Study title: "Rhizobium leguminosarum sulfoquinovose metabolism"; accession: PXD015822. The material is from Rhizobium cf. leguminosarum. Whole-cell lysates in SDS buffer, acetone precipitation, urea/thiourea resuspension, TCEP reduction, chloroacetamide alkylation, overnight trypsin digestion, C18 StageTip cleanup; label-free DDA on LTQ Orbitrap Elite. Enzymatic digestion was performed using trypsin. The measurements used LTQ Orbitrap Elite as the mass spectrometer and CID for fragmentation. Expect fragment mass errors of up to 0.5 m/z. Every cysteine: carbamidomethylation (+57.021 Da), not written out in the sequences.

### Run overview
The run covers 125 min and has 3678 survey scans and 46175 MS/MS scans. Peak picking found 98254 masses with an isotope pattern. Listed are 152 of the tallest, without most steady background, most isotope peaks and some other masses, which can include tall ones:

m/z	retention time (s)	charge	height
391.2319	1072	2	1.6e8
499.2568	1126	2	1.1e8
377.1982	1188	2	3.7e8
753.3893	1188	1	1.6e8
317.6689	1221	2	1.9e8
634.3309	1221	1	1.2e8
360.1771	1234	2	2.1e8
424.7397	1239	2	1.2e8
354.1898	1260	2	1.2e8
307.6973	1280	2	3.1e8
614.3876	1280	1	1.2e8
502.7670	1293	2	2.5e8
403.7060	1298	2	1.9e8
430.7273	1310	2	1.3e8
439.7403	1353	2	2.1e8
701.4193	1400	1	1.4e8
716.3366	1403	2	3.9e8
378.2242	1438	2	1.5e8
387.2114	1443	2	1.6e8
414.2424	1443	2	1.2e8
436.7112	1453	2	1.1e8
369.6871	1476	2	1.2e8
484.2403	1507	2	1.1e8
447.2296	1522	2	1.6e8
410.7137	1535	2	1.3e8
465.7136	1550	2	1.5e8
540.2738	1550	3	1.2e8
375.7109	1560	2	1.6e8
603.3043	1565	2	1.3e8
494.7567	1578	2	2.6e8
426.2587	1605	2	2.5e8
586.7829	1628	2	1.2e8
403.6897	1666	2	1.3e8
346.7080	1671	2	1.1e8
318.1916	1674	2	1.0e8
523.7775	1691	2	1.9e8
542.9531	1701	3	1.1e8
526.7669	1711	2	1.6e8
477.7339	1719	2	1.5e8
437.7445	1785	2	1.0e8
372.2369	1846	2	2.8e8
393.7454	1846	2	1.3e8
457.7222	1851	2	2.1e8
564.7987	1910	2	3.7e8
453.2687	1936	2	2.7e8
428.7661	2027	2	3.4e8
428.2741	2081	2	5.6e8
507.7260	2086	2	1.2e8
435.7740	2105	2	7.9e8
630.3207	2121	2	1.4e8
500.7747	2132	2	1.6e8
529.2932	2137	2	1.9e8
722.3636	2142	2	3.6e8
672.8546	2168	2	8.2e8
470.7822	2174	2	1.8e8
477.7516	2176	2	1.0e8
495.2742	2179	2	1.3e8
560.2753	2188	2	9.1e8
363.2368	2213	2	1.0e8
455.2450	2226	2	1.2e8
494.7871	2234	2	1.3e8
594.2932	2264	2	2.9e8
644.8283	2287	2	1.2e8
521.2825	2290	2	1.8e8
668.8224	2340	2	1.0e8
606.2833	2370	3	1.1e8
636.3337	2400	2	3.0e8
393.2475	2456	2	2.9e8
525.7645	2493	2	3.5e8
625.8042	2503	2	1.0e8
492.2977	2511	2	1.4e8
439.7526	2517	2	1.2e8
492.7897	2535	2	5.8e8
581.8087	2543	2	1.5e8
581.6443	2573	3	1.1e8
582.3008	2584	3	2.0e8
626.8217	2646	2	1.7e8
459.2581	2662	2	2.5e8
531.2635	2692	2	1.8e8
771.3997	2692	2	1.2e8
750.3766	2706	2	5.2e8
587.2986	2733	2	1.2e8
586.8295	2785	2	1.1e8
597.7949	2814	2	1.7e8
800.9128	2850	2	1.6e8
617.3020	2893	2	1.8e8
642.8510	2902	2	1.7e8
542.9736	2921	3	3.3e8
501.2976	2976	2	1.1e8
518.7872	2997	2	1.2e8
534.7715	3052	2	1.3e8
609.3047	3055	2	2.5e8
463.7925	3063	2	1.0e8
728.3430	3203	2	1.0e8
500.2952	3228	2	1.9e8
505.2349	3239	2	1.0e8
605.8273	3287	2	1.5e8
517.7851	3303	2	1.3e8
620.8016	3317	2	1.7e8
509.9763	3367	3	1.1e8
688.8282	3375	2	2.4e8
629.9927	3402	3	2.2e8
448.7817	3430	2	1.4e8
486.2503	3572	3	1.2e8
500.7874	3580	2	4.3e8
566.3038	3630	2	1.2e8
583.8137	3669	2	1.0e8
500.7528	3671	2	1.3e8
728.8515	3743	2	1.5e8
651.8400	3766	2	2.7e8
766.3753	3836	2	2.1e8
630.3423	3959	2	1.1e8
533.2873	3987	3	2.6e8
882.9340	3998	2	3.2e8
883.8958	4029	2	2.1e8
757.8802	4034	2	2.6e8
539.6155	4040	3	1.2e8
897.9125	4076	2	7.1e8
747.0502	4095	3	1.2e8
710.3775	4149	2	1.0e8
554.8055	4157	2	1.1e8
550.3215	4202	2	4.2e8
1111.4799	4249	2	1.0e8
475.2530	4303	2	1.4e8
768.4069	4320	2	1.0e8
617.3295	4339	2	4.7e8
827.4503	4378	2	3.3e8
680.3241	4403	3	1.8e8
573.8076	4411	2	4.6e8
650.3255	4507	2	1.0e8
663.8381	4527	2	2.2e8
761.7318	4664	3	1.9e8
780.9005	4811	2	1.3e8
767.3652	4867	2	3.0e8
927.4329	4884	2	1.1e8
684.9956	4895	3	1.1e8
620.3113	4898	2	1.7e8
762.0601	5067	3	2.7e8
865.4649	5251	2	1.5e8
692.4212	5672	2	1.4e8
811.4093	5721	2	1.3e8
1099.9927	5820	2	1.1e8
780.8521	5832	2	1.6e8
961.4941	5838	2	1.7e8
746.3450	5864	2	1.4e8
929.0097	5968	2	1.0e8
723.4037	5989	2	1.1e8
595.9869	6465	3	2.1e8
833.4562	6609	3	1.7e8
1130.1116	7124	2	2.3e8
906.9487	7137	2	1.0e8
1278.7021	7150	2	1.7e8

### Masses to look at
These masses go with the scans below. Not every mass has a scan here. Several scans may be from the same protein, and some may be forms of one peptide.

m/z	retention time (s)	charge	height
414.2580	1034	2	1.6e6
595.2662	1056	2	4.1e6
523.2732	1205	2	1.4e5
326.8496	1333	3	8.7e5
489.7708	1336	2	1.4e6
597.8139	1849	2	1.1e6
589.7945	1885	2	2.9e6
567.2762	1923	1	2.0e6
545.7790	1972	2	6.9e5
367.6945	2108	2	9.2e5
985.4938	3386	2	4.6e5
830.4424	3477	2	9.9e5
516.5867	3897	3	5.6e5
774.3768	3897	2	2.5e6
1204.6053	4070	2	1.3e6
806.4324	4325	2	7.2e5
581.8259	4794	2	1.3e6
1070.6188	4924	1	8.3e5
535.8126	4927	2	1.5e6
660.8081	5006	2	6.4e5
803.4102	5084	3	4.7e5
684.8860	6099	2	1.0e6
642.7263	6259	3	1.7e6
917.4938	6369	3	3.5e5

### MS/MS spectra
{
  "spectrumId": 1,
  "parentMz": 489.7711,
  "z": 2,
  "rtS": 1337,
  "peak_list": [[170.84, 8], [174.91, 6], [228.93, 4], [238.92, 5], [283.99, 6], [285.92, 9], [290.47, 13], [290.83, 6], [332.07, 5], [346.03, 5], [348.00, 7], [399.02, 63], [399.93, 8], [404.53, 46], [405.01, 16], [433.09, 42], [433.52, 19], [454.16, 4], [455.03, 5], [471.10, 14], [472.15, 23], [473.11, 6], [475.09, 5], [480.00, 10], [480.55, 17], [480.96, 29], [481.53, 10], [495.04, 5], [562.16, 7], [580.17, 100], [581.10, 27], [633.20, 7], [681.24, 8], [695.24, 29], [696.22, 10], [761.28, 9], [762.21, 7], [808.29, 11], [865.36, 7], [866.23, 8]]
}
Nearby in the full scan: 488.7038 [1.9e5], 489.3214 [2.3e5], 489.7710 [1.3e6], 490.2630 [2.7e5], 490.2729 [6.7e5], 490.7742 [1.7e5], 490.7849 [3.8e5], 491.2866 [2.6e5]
Explained peaks: 346.03 [y3 +QAK], 580.17 [y5 +PH], 290.47 [y5(2+)], 695.24 [y6 +D], 348.00 [y6(2+)], 808.29 [y7 +L], 404.53 [y7(2+)], 865.36 [y8 +G], 433.09 [y8(2+)], 170.84 [b2 +LG], 283.99 [b3 +L], 399.02 [b4 +D], 633.20 [b6 +PH], 761.28 [b7 +Q], 562.16 [y5-H2O], 480.96 [p-H2O(2+)], 399.93 [b4 isotope], 581.10 [y5 isotope], 696.22 [y6 isotope]
Hits: {"LGLDPHQAK": "99%"}

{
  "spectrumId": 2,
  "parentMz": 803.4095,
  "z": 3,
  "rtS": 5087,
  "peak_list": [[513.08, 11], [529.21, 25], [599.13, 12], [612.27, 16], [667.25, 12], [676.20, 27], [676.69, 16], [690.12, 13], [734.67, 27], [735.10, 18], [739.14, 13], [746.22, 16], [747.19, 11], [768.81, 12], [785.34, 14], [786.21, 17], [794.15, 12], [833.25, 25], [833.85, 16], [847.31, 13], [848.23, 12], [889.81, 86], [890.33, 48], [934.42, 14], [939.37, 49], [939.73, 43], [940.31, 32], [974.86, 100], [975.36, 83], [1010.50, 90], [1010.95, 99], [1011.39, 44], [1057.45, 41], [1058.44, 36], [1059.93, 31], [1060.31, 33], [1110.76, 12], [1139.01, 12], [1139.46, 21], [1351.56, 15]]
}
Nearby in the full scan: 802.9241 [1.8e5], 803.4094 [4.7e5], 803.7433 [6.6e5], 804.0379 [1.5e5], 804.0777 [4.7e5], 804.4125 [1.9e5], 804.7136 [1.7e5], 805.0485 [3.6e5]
Explained peaks: 599.13 [y5], 746.22 [y6 +F], 847.31 [y7 +T], 1057.45 [y9 +PI], 529.21 [y9(2+)], 768.81 [y13(2+)], 833.25 [y14(2+) +E], 889.81 [y15(2+) +I], 939.37 [y16(2+) +V], 974.86 [y17(2+) +A], 1010.95 [y18(2+) +A], 1060.31 [y19(2+) +V], 1110.76 [y20(2+) +T], 1139.46 [y21(2+) +G], 1351.56 [b13], 676.20 [b13(2+)], 667.25 [b13-H2O(2+)], 513.08 [y13(3+) or b6-H2O], 612.27 [b12(2+) or b7-H2O]
Hits: {"MGTVAAVIEDHVQPITFPEPEK": "99%"}

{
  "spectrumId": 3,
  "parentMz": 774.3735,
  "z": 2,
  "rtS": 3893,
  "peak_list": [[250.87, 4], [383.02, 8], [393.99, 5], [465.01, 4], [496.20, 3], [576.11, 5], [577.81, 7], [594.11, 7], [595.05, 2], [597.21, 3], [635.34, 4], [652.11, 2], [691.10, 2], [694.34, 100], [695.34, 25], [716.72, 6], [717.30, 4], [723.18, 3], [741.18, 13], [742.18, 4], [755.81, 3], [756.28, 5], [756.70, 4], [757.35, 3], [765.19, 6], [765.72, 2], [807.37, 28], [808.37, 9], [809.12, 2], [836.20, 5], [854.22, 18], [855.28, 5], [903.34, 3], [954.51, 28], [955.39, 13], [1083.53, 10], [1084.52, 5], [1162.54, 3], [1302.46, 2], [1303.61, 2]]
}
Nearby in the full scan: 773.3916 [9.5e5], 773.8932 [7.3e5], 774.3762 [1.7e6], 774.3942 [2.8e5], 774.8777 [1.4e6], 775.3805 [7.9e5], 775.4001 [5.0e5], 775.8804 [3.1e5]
Explained peaks: 383.02 [y3 +HAR], 496.20 [y4 +I], 597.21 [y5 +T], 694.34 [y6 +P], 807.37 [y7 +L], 954.51 [y8 +F], 1083.53 [y9 +E], 577.81 [y10(2+) +A], 635.34 [y11(2+) +D], 716.72 [y12(2+) +Y], 393.99 [b3 +DYD], 465.01 [b4 +A], 594.11 [b5 +E], 741.18 [b6 +F], 854.22 [b7 +L], 1302.46 [b11], 576.11 [b5-H2O], 723.18 [b6-H2O], 836.20 [b7-H2O], 250.87 [a2], 765.19 [p-H2O(2+)], 595.05 [b5 isotope], 695.34 [y6 isotope], 742.18 [b6 isotope], 808.37 [y7 isotope], 855.28 [b7 isotope], 955.39 [y8 isotope], 1084.52 [y9 isotope], 1303.61 [b11 isotope]
Hits: {"DYDAEFLPTIHAR": "99%"}

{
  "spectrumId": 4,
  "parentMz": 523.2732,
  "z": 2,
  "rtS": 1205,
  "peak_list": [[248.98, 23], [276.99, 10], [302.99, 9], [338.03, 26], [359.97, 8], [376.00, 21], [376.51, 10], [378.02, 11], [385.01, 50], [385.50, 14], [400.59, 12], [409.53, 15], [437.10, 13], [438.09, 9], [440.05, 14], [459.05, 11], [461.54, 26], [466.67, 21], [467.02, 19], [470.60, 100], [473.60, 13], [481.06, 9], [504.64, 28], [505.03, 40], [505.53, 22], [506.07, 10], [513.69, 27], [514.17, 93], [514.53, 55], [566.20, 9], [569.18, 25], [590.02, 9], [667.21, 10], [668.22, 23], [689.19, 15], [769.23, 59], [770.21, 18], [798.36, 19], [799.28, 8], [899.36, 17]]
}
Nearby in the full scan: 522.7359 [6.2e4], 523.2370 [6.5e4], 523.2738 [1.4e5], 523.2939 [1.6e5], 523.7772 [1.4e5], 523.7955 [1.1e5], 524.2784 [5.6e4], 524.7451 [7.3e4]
Explained peaks: 302.99 [y3 +GAR], 440.05 [y4 +H], 569.18 [y5 +E], 668.22 [y6 +V], 769.23 [y7 +T], 385.01 [y7(2+)], 466.67 [y8(2+) +Y], 276.99 [b2 +LY], 378.02 [b3 +T], 359.97 [b3-H2O], 459.05 [b4-H2O], 248.98 [a2], 514.17 [p-H2O(2+)], 770.21 [y7 isotope]
Hits: {"LYTVEHGAR": "95%"}

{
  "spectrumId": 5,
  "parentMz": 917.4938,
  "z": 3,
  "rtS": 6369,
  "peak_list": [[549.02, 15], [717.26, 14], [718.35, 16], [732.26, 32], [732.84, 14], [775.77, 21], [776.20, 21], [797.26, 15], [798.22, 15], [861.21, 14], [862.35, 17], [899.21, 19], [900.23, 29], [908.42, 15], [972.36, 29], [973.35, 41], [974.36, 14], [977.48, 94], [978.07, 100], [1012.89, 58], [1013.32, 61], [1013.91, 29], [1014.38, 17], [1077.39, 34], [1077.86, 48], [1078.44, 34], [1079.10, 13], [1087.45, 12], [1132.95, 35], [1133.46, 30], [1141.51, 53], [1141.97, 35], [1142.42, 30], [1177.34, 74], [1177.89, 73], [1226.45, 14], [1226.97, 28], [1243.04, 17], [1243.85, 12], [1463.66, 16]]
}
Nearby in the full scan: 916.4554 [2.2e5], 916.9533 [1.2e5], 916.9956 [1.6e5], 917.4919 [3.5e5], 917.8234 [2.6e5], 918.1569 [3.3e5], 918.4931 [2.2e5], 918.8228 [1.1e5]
Explained peaks: 977.48 [y18(2+)], 1013.32 [y19(2+) +A], 1077.86 [y20(2+) +E], 1141.51 [y21(2+) +Q], 1177.34 [y22(2+) +A], 1226.97 [y23(2+) +V], 797.26 [b8]
Hits: {"IGQVAQEAPATEDALIEIVLAADKER": "90%"}

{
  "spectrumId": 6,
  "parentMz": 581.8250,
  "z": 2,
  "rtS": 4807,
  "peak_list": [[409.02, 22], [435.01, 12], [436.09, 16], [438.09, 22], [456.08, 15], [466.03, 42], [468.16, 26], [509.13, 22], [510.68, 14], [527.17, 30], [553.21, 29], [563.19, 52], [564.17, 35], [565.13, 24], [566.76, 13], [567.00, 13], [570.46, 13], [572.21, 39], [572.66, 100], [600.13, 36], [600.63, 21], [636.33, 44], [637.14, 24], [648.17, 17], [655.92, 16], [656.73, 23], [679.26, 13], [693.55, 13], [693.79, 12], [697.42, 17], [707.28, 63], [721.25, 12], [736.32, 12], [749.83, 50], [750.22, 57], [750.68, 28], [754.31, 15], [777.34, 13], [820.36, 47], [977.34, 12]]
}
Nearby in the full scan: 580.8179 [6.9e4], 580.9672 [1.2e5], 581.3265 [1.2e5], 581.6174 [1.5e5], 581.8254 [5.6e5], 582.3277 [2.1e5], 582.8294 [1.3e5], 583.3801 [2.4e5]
Explained peaks: 409.02 [y3 +FDK], 466.03 [y4 +G], 636.33 [y6 +GL], 707.28 [y7 +A], 820.36 [y8 +L], 510.68 [y10(2+) +SI], 456.08 [b5], 527.17 [b6 +A], 697.42 [b8 +GL], 754.31 [b9 +G], 438.09 [b5-H2O], 509.13 [b6-H2O], 679.26 [b8-H2O], 736.32 [b9-H2O], 572.66 [p-H2O(2+)]
Hits: {"AASILAGLGFDK": "99%"}

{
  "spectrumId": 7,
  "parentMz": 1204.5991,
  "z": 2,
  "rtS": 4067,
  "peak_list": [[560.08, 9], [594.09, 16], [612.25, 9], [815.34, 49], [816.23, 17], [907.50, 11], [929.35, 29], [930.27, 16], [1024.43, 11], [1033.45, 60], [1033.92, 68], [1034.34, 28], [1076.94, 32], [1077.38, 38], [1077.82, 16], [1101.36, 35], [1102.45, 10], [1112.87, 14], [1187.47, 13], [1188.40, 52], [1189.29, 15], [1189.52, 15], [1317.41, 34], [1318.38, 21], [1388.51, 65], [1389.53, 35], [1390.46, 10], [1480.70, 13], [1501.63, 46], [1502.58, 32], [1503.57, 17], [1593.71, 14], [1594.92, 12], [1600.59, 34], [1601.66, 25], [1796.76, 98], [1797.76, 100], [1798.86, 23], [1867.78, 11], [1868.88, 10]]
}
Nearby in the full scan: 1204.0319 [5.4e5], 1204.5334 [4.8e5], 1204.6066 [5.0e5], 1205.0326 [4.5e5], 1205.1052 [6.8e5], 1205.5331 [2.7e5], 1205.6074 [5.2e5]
Explained peaks: 560.08 [y6], 815.34 [y9 +PTG], 929.35 [y10 +N], 1101.36 [y12 +GD], 1188.40 [y13 +S], 1317.41 [y14 +E], 1388.51 [y15 +A], 1501.63 [y16 +L], 1600.59 [y17 +V], 1796.76 [y19 +PV], 1867.78 [y20 +A], 1033.92 [y22(2+) +PT], 1077.38 [y23(2+) +S], 1112.87 [y24(2+) +A], 612.25 [b7], 907.50 [b10 +PVV], 1593.71 [b17], 1024.43 [y22-H2O(2+)], 594.09 [b7-H2O], 816.23 [y9 isotope], 930.27 [y10 isotope], 1102.45 [y12 isotope], 1189.29 [y13 isotope], 1318.38 [y14 isotope], 1389.53 [y15 isotope], 1502.58 [y16 isotope], 1601.66 [y17 isotope], 1797.76 [y19 isotope], 1868.88 [y20 isotope]
Hits: {"AIASPTAPVVLAESGDNPTGGGVGDR": "99%"}

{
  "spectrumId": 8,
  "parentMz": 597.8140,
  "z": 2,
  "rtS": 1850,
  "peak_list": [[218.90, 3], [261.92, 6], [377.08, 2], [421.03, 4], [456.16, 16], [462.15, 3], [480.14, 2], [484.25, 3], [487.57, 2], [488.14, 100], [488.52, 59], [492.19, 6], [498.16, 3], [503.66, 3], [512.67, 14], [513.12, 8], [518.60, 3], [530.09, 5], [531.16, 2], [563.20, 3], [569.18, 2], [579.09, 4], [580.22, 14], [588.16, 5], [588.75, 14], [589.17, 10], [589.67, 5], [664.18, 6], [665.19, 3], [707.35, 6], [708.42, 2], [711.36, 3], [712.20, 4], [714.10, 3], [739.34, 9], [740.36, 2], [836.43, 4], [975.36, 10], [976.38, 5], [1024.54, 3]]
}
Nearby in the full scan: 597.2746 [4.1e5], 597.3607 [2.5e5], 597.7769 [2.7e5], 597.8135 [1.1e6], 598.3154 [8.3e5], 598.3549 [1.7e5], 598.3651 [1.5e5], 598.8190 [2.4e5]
Explained peaks: 456.16 [y4], 1024.54 [y9], 512.67 [y9(2+)], 739.34 [b6], 836.43 [b7 +P], 711.36 [a6], 588.75 [p-H2O(2+)], 740.36 [b6 isotope]
Hits: {"[Acetyl]-QTNQQPPALR": "55%"}

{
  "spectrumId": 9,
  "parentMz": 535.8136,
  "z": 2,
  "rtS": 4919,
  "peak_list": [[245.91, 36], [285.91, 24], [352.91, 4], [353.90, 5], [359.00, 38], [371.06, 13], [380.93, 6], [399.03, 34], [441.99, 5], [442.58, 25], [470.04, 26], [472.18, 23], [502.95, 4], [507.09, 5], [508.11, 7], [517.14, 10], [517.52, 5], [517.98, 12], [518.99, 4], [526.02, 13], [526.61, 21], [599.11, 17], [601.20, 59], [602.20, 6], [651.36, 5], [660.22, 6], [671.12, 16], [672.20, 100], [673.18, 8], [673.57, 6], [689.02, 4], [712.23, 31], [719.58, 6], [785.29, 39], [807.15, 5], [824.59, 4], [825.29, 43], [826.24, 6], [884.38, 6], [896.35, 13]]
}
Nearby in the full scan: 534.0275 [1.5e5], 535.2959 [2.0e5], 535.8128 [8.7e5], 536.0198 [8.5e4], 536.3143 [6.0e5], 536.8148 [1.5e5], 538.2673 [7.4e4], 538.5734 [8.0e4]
Explained peaks: 245.91 [y2 +AR], 359.00 [y3 +I], 472.18 [y4 +L], 601.20 [y5 +E], 672.20 [y6 +A], 785.29 [y7 +L], 884.38 [y8 +V], 442.58 [y8(2+)], 285.91 [b3 +ADV], 399.03 [b4 +L], 470.04 [b5 +A], 599.11 [b6 +E], 712.23 [b7 +L], 825.29 [b8 +I], 896.35 [b9 +A], 380.93 [b4-H2O], 371.06 [a4], 526.61 [p-H2O(2+)], 602.20 [y5 isotope], 673.18 [y6 isotope], 826.24 [b8 isotope]
Hits: {"ADVLAELIAR": "99%"}

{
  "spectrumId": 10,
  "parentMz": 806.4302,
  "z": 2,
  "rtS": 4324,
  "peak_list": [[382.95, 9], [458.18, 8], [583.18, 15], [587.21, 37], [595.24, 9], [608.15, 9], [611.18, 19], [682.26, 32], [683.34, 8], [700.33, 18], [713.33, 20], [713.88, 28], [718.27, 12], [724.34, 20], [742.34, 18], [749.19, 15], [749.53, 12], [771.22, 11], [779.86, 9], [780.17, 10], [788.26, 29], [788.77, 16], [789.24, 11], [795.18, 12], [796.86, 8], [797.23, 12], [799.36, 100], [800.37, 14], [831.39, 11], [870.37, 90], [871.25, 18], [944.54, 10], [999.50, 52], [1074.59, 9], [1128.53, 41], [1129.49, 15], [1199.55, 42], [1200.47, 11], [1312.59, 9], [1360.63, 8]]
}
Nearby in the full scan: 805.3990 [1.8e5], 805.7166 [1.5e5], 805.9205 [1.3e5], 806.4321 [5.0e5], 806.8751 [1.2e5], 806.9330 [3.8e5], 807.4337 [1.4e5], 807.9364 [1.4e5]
Explained peaks: 458.18 [y4], 587.21 [y5 +E], 799.36 [y7 +PD], 870.37 [y8 +A], 999.50 [y9 +E], 1128.53 [y10 +E], 1199.55 [y11 +A], 1312.59 [y12 +I], 700.33 [y13(2+) +S], 742.34 [b7], 595.24 [b6-H2O], 724.34 [b7-H2O], 797.23 [p-H2O(2+)], 800.37 [y7 isotope], 871.25 [y8 isotope], 1129.49 [y10 isotope], 1200.47 [y11 isotope]
Hits: {"VLSIAEEAPDELVAR": "99%"}

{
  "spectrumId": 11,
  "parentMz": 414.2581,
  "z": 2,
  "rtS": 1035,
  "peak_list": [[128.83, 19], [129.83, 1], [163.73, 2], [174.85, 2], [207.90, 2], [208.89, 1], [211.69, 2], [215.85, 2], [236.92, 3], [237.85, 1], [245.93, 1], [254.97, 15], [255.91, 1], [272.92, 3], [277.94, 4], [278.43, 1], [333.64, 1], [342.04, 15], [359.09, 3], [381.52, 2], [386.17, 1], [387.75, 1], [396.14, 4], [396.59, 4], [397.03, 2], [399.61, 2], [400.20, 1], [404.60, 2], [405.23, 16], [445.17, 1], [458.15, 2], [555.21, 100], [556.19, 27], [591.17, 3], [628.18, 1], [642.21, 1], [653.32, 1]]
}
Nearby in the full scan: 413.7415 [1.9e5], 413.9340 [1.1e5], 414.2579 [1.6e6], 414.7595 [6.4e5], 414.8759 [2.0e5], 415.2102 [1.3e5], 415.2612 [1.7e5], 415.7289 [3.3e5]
Explained peaks: 359.09 [y3 +IAR], 555.21 [y5 +PV], 272.92 [b3 +GSK], 254.97 [b3-H2O], 405.23 [p-H2O(2+)], 556.19 [y5 isotope]
Hits: {"GSKPVIAR": "99%"}

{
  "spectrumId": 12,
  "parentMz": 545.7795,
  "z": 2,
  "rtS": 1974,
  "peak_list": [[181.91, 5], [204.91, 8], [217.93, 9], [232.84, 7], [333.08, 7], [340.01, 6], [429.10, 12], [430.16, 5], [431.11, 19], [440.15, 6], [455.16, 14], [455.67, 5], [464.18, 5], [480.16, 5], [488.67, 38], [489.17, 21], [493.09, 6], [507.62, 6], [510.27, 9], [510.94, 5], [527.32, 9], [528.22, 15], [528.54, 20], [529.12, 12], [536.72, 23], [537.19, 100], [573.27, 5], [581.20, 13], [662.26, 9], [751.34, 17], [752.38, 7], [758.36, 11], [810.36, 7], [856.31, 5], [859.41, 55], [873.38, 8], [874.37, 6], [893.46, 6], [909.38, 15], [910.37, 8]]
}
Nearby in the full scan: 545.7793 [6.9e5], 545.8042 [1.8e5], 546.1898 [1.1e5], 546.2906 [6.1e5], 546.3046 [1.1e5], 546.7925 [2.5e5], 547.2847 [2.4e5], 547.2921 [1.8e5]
Explained peaks: 333.08 [y3 +DAK], 480.16 [y4 +F], 581.20 [y5 +T], 751.34 [y7 +GI], 440.15 [y8(2+) +Q], 488.67 [y9(2+) +P], 340.01 [b3 +NPQ], 510.27 [b5 +GI], 758.36 [b7 +TF], 873.38 [b8 +D], 493.09 [b5-NH3], 856.31 [b8-NH3], 537.19 [p-H2O(2+)], 752.38 [y7 isotope], 874.37 [b8 isotope]
Hits: {"NPQGITFDAK": "99%"}

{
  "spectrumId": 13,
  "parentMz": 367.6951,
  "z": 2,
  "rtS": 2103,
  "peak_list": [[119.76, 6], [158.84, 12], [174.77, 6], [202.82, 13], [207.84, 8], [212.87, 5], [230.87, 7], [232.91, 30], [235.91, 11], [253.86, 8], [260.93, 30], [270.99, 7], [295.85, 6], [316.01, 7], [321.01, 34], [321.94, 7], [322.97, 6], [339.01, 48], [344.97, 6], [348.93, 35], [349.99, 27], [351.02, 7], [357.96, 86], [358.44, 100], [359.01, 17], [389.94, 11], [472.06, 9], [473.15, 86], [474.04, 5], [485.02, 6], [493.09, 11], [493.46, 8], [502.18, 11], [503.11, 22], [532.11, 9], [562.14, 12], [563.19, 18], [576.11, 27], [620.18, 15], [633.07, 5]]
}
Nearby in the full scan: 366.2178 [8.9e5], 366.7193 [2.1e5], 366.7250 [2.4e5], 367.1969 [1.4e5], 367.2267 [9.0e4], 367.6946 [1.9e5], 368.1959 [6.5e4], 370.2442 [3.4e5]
Explained peaks: no assignments
Hits: no reliable match

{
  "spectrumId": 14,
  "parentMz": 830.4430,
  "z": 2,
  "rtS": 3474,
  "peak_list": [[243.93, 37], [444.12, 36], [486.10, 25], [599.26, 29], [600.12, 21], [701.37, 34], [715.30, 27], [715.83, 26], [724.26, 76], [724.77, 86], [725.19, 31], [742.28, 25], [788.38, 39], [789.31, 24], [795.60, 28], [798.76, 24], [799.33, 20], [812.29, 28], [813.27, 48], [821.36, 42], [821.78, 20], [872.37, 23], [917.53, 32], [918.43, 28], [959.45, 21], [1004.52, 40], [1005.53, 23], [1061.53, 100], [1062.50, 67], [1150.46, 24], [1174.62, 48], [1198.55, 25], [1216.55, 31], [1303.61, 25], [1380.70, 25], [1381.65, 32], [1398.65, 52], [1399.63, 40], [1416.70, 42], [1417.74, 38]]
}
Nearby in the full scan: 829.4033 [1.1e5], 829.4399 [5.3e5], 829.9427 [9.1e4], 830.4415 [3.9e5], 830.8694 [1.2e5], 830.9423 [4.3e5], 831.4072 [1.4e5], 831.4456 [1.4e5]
Explained peaks: 243.93 [y2 +PK], 444.12 [y4 +SI], 701.37 [y7 +GTV], 788.38 [y8 +S], 917.53 [y9 +E], 1004.52 [y10 +S], 1061.53 [y11 +G], 1174.62 [y12 +L], 724.77 [y15(2+) +TGD], 486.10 [b5], 599.26 [b6 +L], 872.37 [b9 +GSE], 959.45 [b10 +S], 1216.55 [b13 +GTV], 1303.61 [b14 +S], 1416.70 [b15 +I], 1198.55 [b13-H2O], 1398.65 [b15-H2O], 715.30 [y15-H2O(2+) or a8], 821.36 [p-H2O(2+)], 789.31 [y8 isotope], 1005.53 [y10 isotope], 1062.50 [y11 isotope], 1399.63 [b15-H2O isotope], 1417.74 [b15 isotope]
Hits: {"VITGDLGSESGTVSIPK": "99%"}

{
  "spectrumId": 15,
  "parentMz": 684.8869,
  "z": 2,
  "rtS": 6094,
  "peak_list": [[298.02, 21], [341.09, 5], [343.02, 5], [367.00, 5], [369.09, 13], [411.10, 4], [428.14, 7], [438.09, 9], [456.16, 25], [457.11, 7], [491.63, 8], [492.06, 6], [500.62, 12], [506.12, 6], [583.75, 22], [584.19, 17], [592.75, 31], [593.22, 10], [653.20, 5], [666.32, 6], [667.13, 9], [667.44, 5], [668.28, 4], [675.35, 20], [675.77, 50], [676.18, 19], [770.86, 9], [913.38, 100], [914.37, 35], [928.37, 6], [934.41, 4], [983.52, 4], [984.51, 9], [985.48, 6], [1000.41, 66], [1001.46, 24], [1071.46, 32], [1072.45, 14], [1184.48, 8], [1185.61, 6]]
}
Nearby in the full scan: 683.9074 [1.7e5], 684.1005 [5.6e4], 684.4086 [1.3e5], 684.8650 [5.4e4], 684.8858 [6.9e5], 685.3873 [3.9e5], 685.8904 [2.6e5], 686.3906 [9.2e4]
Explained peaks: 506.12 [y4], 653.20 [y5 +F], 913.38 [y7 +PY], 1000.41 [y8 +S], 500.62 [y8(2+)], 1071.46 [y9 +A], 1184.48 [y10 +L], 592.75 [y10(2+)], 298.02 [b3 +ALL], 369.09 [b4 +A], 456.16 [b5 +S], 934.41 [b9], 983.52 [y8-NH3], 491.63 [y8-H2O(2+)], 583.75 [y10-H2O(2+)], 438.09 [b5-H2O], 341.09 [a4], 428.14 [a5], 675.77 [p-H2O(2+)], 914.37 [y7 isotope], 1001.46 [y8 isotope], 1072.45 [y9 isotope], 1185.61 [y10 isotope]
Hits: {"ALLASPYFAFLR": "99%"}

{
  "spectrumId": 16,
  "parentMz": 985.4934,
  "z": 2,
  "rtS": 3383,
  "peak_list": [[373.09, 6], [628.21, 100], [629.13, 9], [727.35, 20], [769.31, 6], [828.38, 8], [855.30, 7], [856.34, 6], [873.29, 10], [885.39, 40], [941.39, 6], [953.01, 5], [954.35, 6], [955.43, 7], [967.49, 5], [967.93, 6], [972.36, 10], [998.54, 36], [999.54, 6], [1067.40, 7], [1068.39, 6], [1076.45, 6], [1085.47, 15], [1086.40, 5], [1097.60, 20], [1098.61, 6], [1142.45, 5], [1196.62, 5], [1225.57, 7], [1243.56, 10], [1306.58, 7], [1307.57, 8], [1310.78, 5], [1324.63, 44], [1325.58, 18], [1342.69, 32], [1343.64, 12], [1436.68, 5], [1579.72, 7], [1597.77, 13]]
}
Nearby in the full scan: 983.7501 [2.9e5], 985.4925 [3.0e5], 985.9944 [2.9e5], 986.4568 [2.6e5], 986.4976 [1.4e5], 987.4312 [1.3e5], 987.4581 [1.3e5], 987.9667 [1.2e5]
Explained peaks: 373.09 [y3 +PTR], 628.21 [y6 +PSA], 727.35 [y7 +V], 828.38 [y8 +T], 885.39 [y9 +G], 998.54 [y10 +L], 1097.60 [y11 +V], 1196.62 [y12 +V], 1310.78 [y13 +N], 873.29 [b8], 972.36 [b9 +V], 1085.47 [b10 +L], 1142.45 [b11 +G], 1243.56 [b12 +T], 1342.69 [b13 +V], 1597.77 [b16 +PSA], 855.30 [b8-H2O], 954.35 [b9-H2O], 955.43 [b9-NH3], 1067.40 [b10-H2O], 1225.57 [b12-H2O], 1324.63 [b13-H2O], 1579.72 [b16-H2O], 629.13 [y6 isotope], 999.54 [y10 isotope], 1086.40 [b10 isotope], 1098.61 [y11 isotope], 1343.64 [b13 isotope]
Hits: {"TQAEDDNVVLGTVPSAPTR": "99%"}

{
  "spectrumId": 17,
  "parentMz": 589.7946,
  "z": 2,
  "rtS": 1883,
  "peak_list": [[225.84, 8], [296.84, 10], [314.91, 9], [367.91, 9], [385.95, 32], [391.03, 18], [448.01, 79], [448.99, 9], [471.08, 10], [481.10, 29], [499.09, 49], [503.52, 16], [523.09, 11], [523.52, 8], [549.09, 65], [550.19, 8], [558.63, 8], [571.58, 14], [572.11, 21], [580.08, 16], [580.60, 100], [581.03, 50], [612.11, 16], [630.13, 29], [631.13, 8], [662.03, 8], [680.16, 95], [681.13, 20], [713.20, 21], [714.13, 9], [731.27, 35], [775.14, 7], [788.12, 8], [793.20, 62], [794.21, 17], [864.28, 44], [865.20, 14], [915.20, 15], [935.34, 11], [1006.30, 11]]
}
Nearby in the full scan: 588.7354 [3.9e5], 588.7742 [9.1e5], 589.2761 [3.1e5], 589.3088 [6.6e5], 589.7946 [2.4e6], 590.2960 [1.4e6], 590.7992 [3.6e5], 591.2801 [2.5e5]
Explained peaks: 391.03 [y3 +TDR], 448.01 [y4 +G], 549.09 [y5 +T], 680.16 [y6 +M], 793.20 [y7 +I], 864.28 [y8 +A], 935.34 [y9 +A], 1006.30 [y10 +A], 503.52 [y10(2+)], 314.91 [b4], 385.95 [b5 +A], 499.09 [b6 +I], 630.13 [b7 +M], 731.27 [b8 +T], 788.12 [b9 +G], 662.03 [y6-H2O], 775.14 [y7-H2O], 225.84 [b3-H2O], 481.10 [b6-H2O], 612.11 [b7-H2O], 713.20 [b8-H2O], 471.08 [a6], 580.60 [p-H2O(2+)], 448.99 [y4 isotope], 550.19 [y5 isotope], 631.13 [b7 isotope], 681.13 [y6 isotope], 714.13 [b8-H2O isotope], 794.21 [y7 isotope], 865.20 [y8 isotope]
Hits: {"ATAAAIMTGTDR": "99%"}

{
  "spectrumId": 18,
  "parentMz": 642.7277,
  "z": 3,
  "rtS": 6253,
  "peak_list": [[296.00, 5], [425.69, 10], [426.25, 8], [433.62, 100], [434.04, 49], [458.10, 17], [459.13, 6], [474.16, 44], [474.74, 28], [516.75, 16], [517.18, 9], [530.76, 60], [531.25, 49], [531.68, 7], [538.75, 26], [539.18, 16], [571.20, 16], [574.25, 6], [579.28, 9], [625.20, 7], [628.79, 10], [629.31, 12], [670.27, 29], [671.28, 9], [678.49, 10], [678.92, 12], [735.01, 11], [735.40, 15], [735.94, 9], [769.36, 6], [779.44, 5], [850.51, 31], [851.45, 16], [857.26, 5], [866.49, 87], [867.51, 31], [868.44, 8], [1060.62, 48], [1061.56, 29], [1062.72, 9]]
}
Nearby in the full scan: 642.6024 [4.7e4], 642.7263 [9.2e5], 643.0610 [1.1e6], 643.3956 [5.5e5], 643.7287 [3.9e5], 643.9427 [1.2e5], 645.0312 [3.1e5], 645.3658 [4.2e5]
Explained peaks: 458.10 [y4], 571.20 [y5 +L], 670.27 [y6 +V], 769.36 [y7 +V], 866.49 [y8 +P], 433.62 [y8(2+)], 538.75 [y10(2+) +PI], 574.25 [y11(2+) +A], 779.44 [b6], 850.51 [b7 +A], 425.69 [b7(2+)], 474.16 [b8(2+) +P], 1060.62 [b9 +I], 530.76 [b9(2+)], 579.28 [b10(2+) +P], 629.31 [b11(2+) +V], 678.92 [b12(2+) +V], 735.40 [b13(2+) +L], 459.13 [y4 isotope], 671.28 [y6 isotope], 851.45 [b7 isotope], 867.51 [y8 isotope], 1061.56 [b9 isotope]
Hits: {"RPILLWAPIPVVLPGER": "99%"}

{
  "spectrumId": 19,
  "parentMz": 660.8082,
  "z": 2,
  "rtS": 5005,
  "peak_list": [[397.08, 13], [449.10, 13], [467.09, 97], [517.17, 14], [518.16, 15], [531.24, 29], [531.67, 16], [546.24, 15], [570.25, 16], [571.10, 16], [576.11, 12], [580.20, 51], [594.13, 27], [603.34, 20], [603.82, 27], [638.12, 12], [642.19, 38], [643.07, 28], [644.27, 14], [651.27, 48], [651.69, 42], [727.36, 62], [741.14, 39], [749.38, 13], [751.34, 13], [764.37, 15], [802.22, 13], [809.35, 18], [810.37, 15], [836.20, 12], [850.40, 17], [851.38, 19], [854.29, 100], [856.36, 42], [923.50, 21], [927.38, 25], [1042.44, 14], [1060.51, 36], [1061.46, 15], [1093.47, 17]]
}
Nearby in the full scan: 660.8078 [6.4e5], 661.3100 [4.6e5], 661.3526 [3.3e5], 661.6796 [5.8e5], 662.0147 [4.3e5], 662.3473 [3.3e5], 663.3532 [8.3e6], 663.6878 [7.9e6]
Compared with scan 3, this peptide measures about 227.13 Da lighter. Recurring here: scan 3's b5, b6 and b7. Shifted by that mass, divided by the ion's charge: scan 3's y6 to 467.09 (y4 here), y7 to 580.20 (y5 here), y8 to 727.36 (y6 here), y9 to 856.36 (y7 here), y12(2+) to 603.34 (y10(2+) here).
Explained peaks: 467.09 [y4], 580.20 [y5 +L], 727.36 [y6 +F], 856.36 [y7 +E], 927.38 [y8 +A], 1042.44 [y9 +D], 603.34 [y10(2+) +Y], 594.13 [b5], 741.14 [b6 +F], 854.29 [b7 +L], 576.11 [b5-H2O], 836.20 [b7-H2O], 651.69 [p-H2O(2+)]
Hits: {"DYDAEFLPTIH": "99%"}

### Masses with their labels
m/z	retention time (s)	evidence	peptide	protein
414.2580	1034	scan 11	GSKPVIAR	Microcystinase C (A0A179BUP3)
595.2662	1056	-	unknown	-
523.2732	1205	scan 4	LYTVEHGAR	Glucose/Sorbosone dehydrogenase domain-containing protein (A0A179BRD3)
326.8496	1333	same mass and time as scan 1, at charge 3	LGLDPHQAK	Microcystinase C (A0A179BUP3)
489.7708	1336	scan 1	LGLDPHQAK	Microcystinase C (A0A179BUP3)
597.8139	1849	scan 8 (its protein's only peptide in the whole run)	[Acetyl]-QTNQQPPALR (uncertain)	Peptide ABC transporter (A0A179BCZ7), if the peptide is right (rests on one peptide)
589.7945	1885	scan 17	ATAAAIMTGTDR	Microcystinase C (A0A179BUP3)
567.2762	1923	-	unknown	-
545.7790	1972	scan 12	NPQGITFDAK	Glucose/Sorbosone dehydrogenase domain-containing protein (A0A179BRD3)
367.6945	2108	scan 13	unknown	-
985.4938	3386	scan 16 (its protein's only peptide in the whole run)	TQAEDDNVVLGTVPSAPTR	DUF1467 family protein (A0A7Y2W4E4) (rests on one peptide)
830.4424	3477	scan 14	VITGDLGSESGTVSIPK	Glycosyl transferase family 1 (A0A179B9Z5)
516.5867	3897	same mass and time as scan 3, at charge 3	DYDAEFLPTIHAR	Microcystinase C (A0A179BUP3)
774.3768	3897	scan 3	DYDAEFLPTIHAR	Microcystinase C (A0A179BUP3)
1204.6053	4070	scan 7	AIASPTAPVVLAESGDNPTGGGVGDR	Microcystinase C (A0A179BUP3)
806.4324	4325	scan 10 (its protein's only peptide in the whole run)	VLSIAEEAPDELVAR	GntR family transcriptional regulator (A0AAJ1AET6) (rests on one peptide)
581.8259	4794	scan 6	AASILAGLGFDK	Glycosyl transferase family 1 (A0A179B9Z5)
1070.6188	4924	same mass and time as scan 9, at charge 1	ADVLAELIAR	Microcystinase C (A0A179BUP3)
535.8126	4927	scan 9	ADVLAELIAR	Microcystinase C (A0A179BUP3)
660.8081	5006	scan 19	DYDAEFLPTIH	Microcystinase C (A0A179BUP3)
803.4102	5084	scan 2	MGTVAAVIEDHVQPITFPEPEK	Glycosyl transferase family 1 (A0A179B9Z5)
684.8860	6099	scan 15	ALLASPYFAFLR	a variant or close relative of Microcystinase C (A0A179BUP3)
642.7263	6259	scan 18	RPILLWAPIPVVLPGER	Microcystinase C (A0A179BUP3)
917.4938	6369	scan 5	IGQVAQEAPATEDALIEIVLAADKER	Glycosyl transferase family 1 (A0A179B9Z5)

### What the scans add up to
- Scans 1, 3, 7, 9, 11, 15, 17, 18 and 19: 9 peptides of Microcystinase C (A4U53_19535, A0A179BUP3, Rhizobium leguminosarum) or of its close relatives.
- Scans 2, 5, 6 and 14: 4 peptides of Glycosyl transferase family 1 (A4U53_10070, A0A179B9Z5, Rhizobium leguminosarum). These scans cover residues 46-62, 66-91, 126-137 and 283-304 of its 627 residues.
- Scans 4 and 12: 2 peptides of Glucose/Sorbosone dehydrogenase domain-containing protein (A4U53_02055, A0A179BRD3, Rhizobium leguminosarum). These scans cover residues 221-230 and 234-242 of its 380 residues.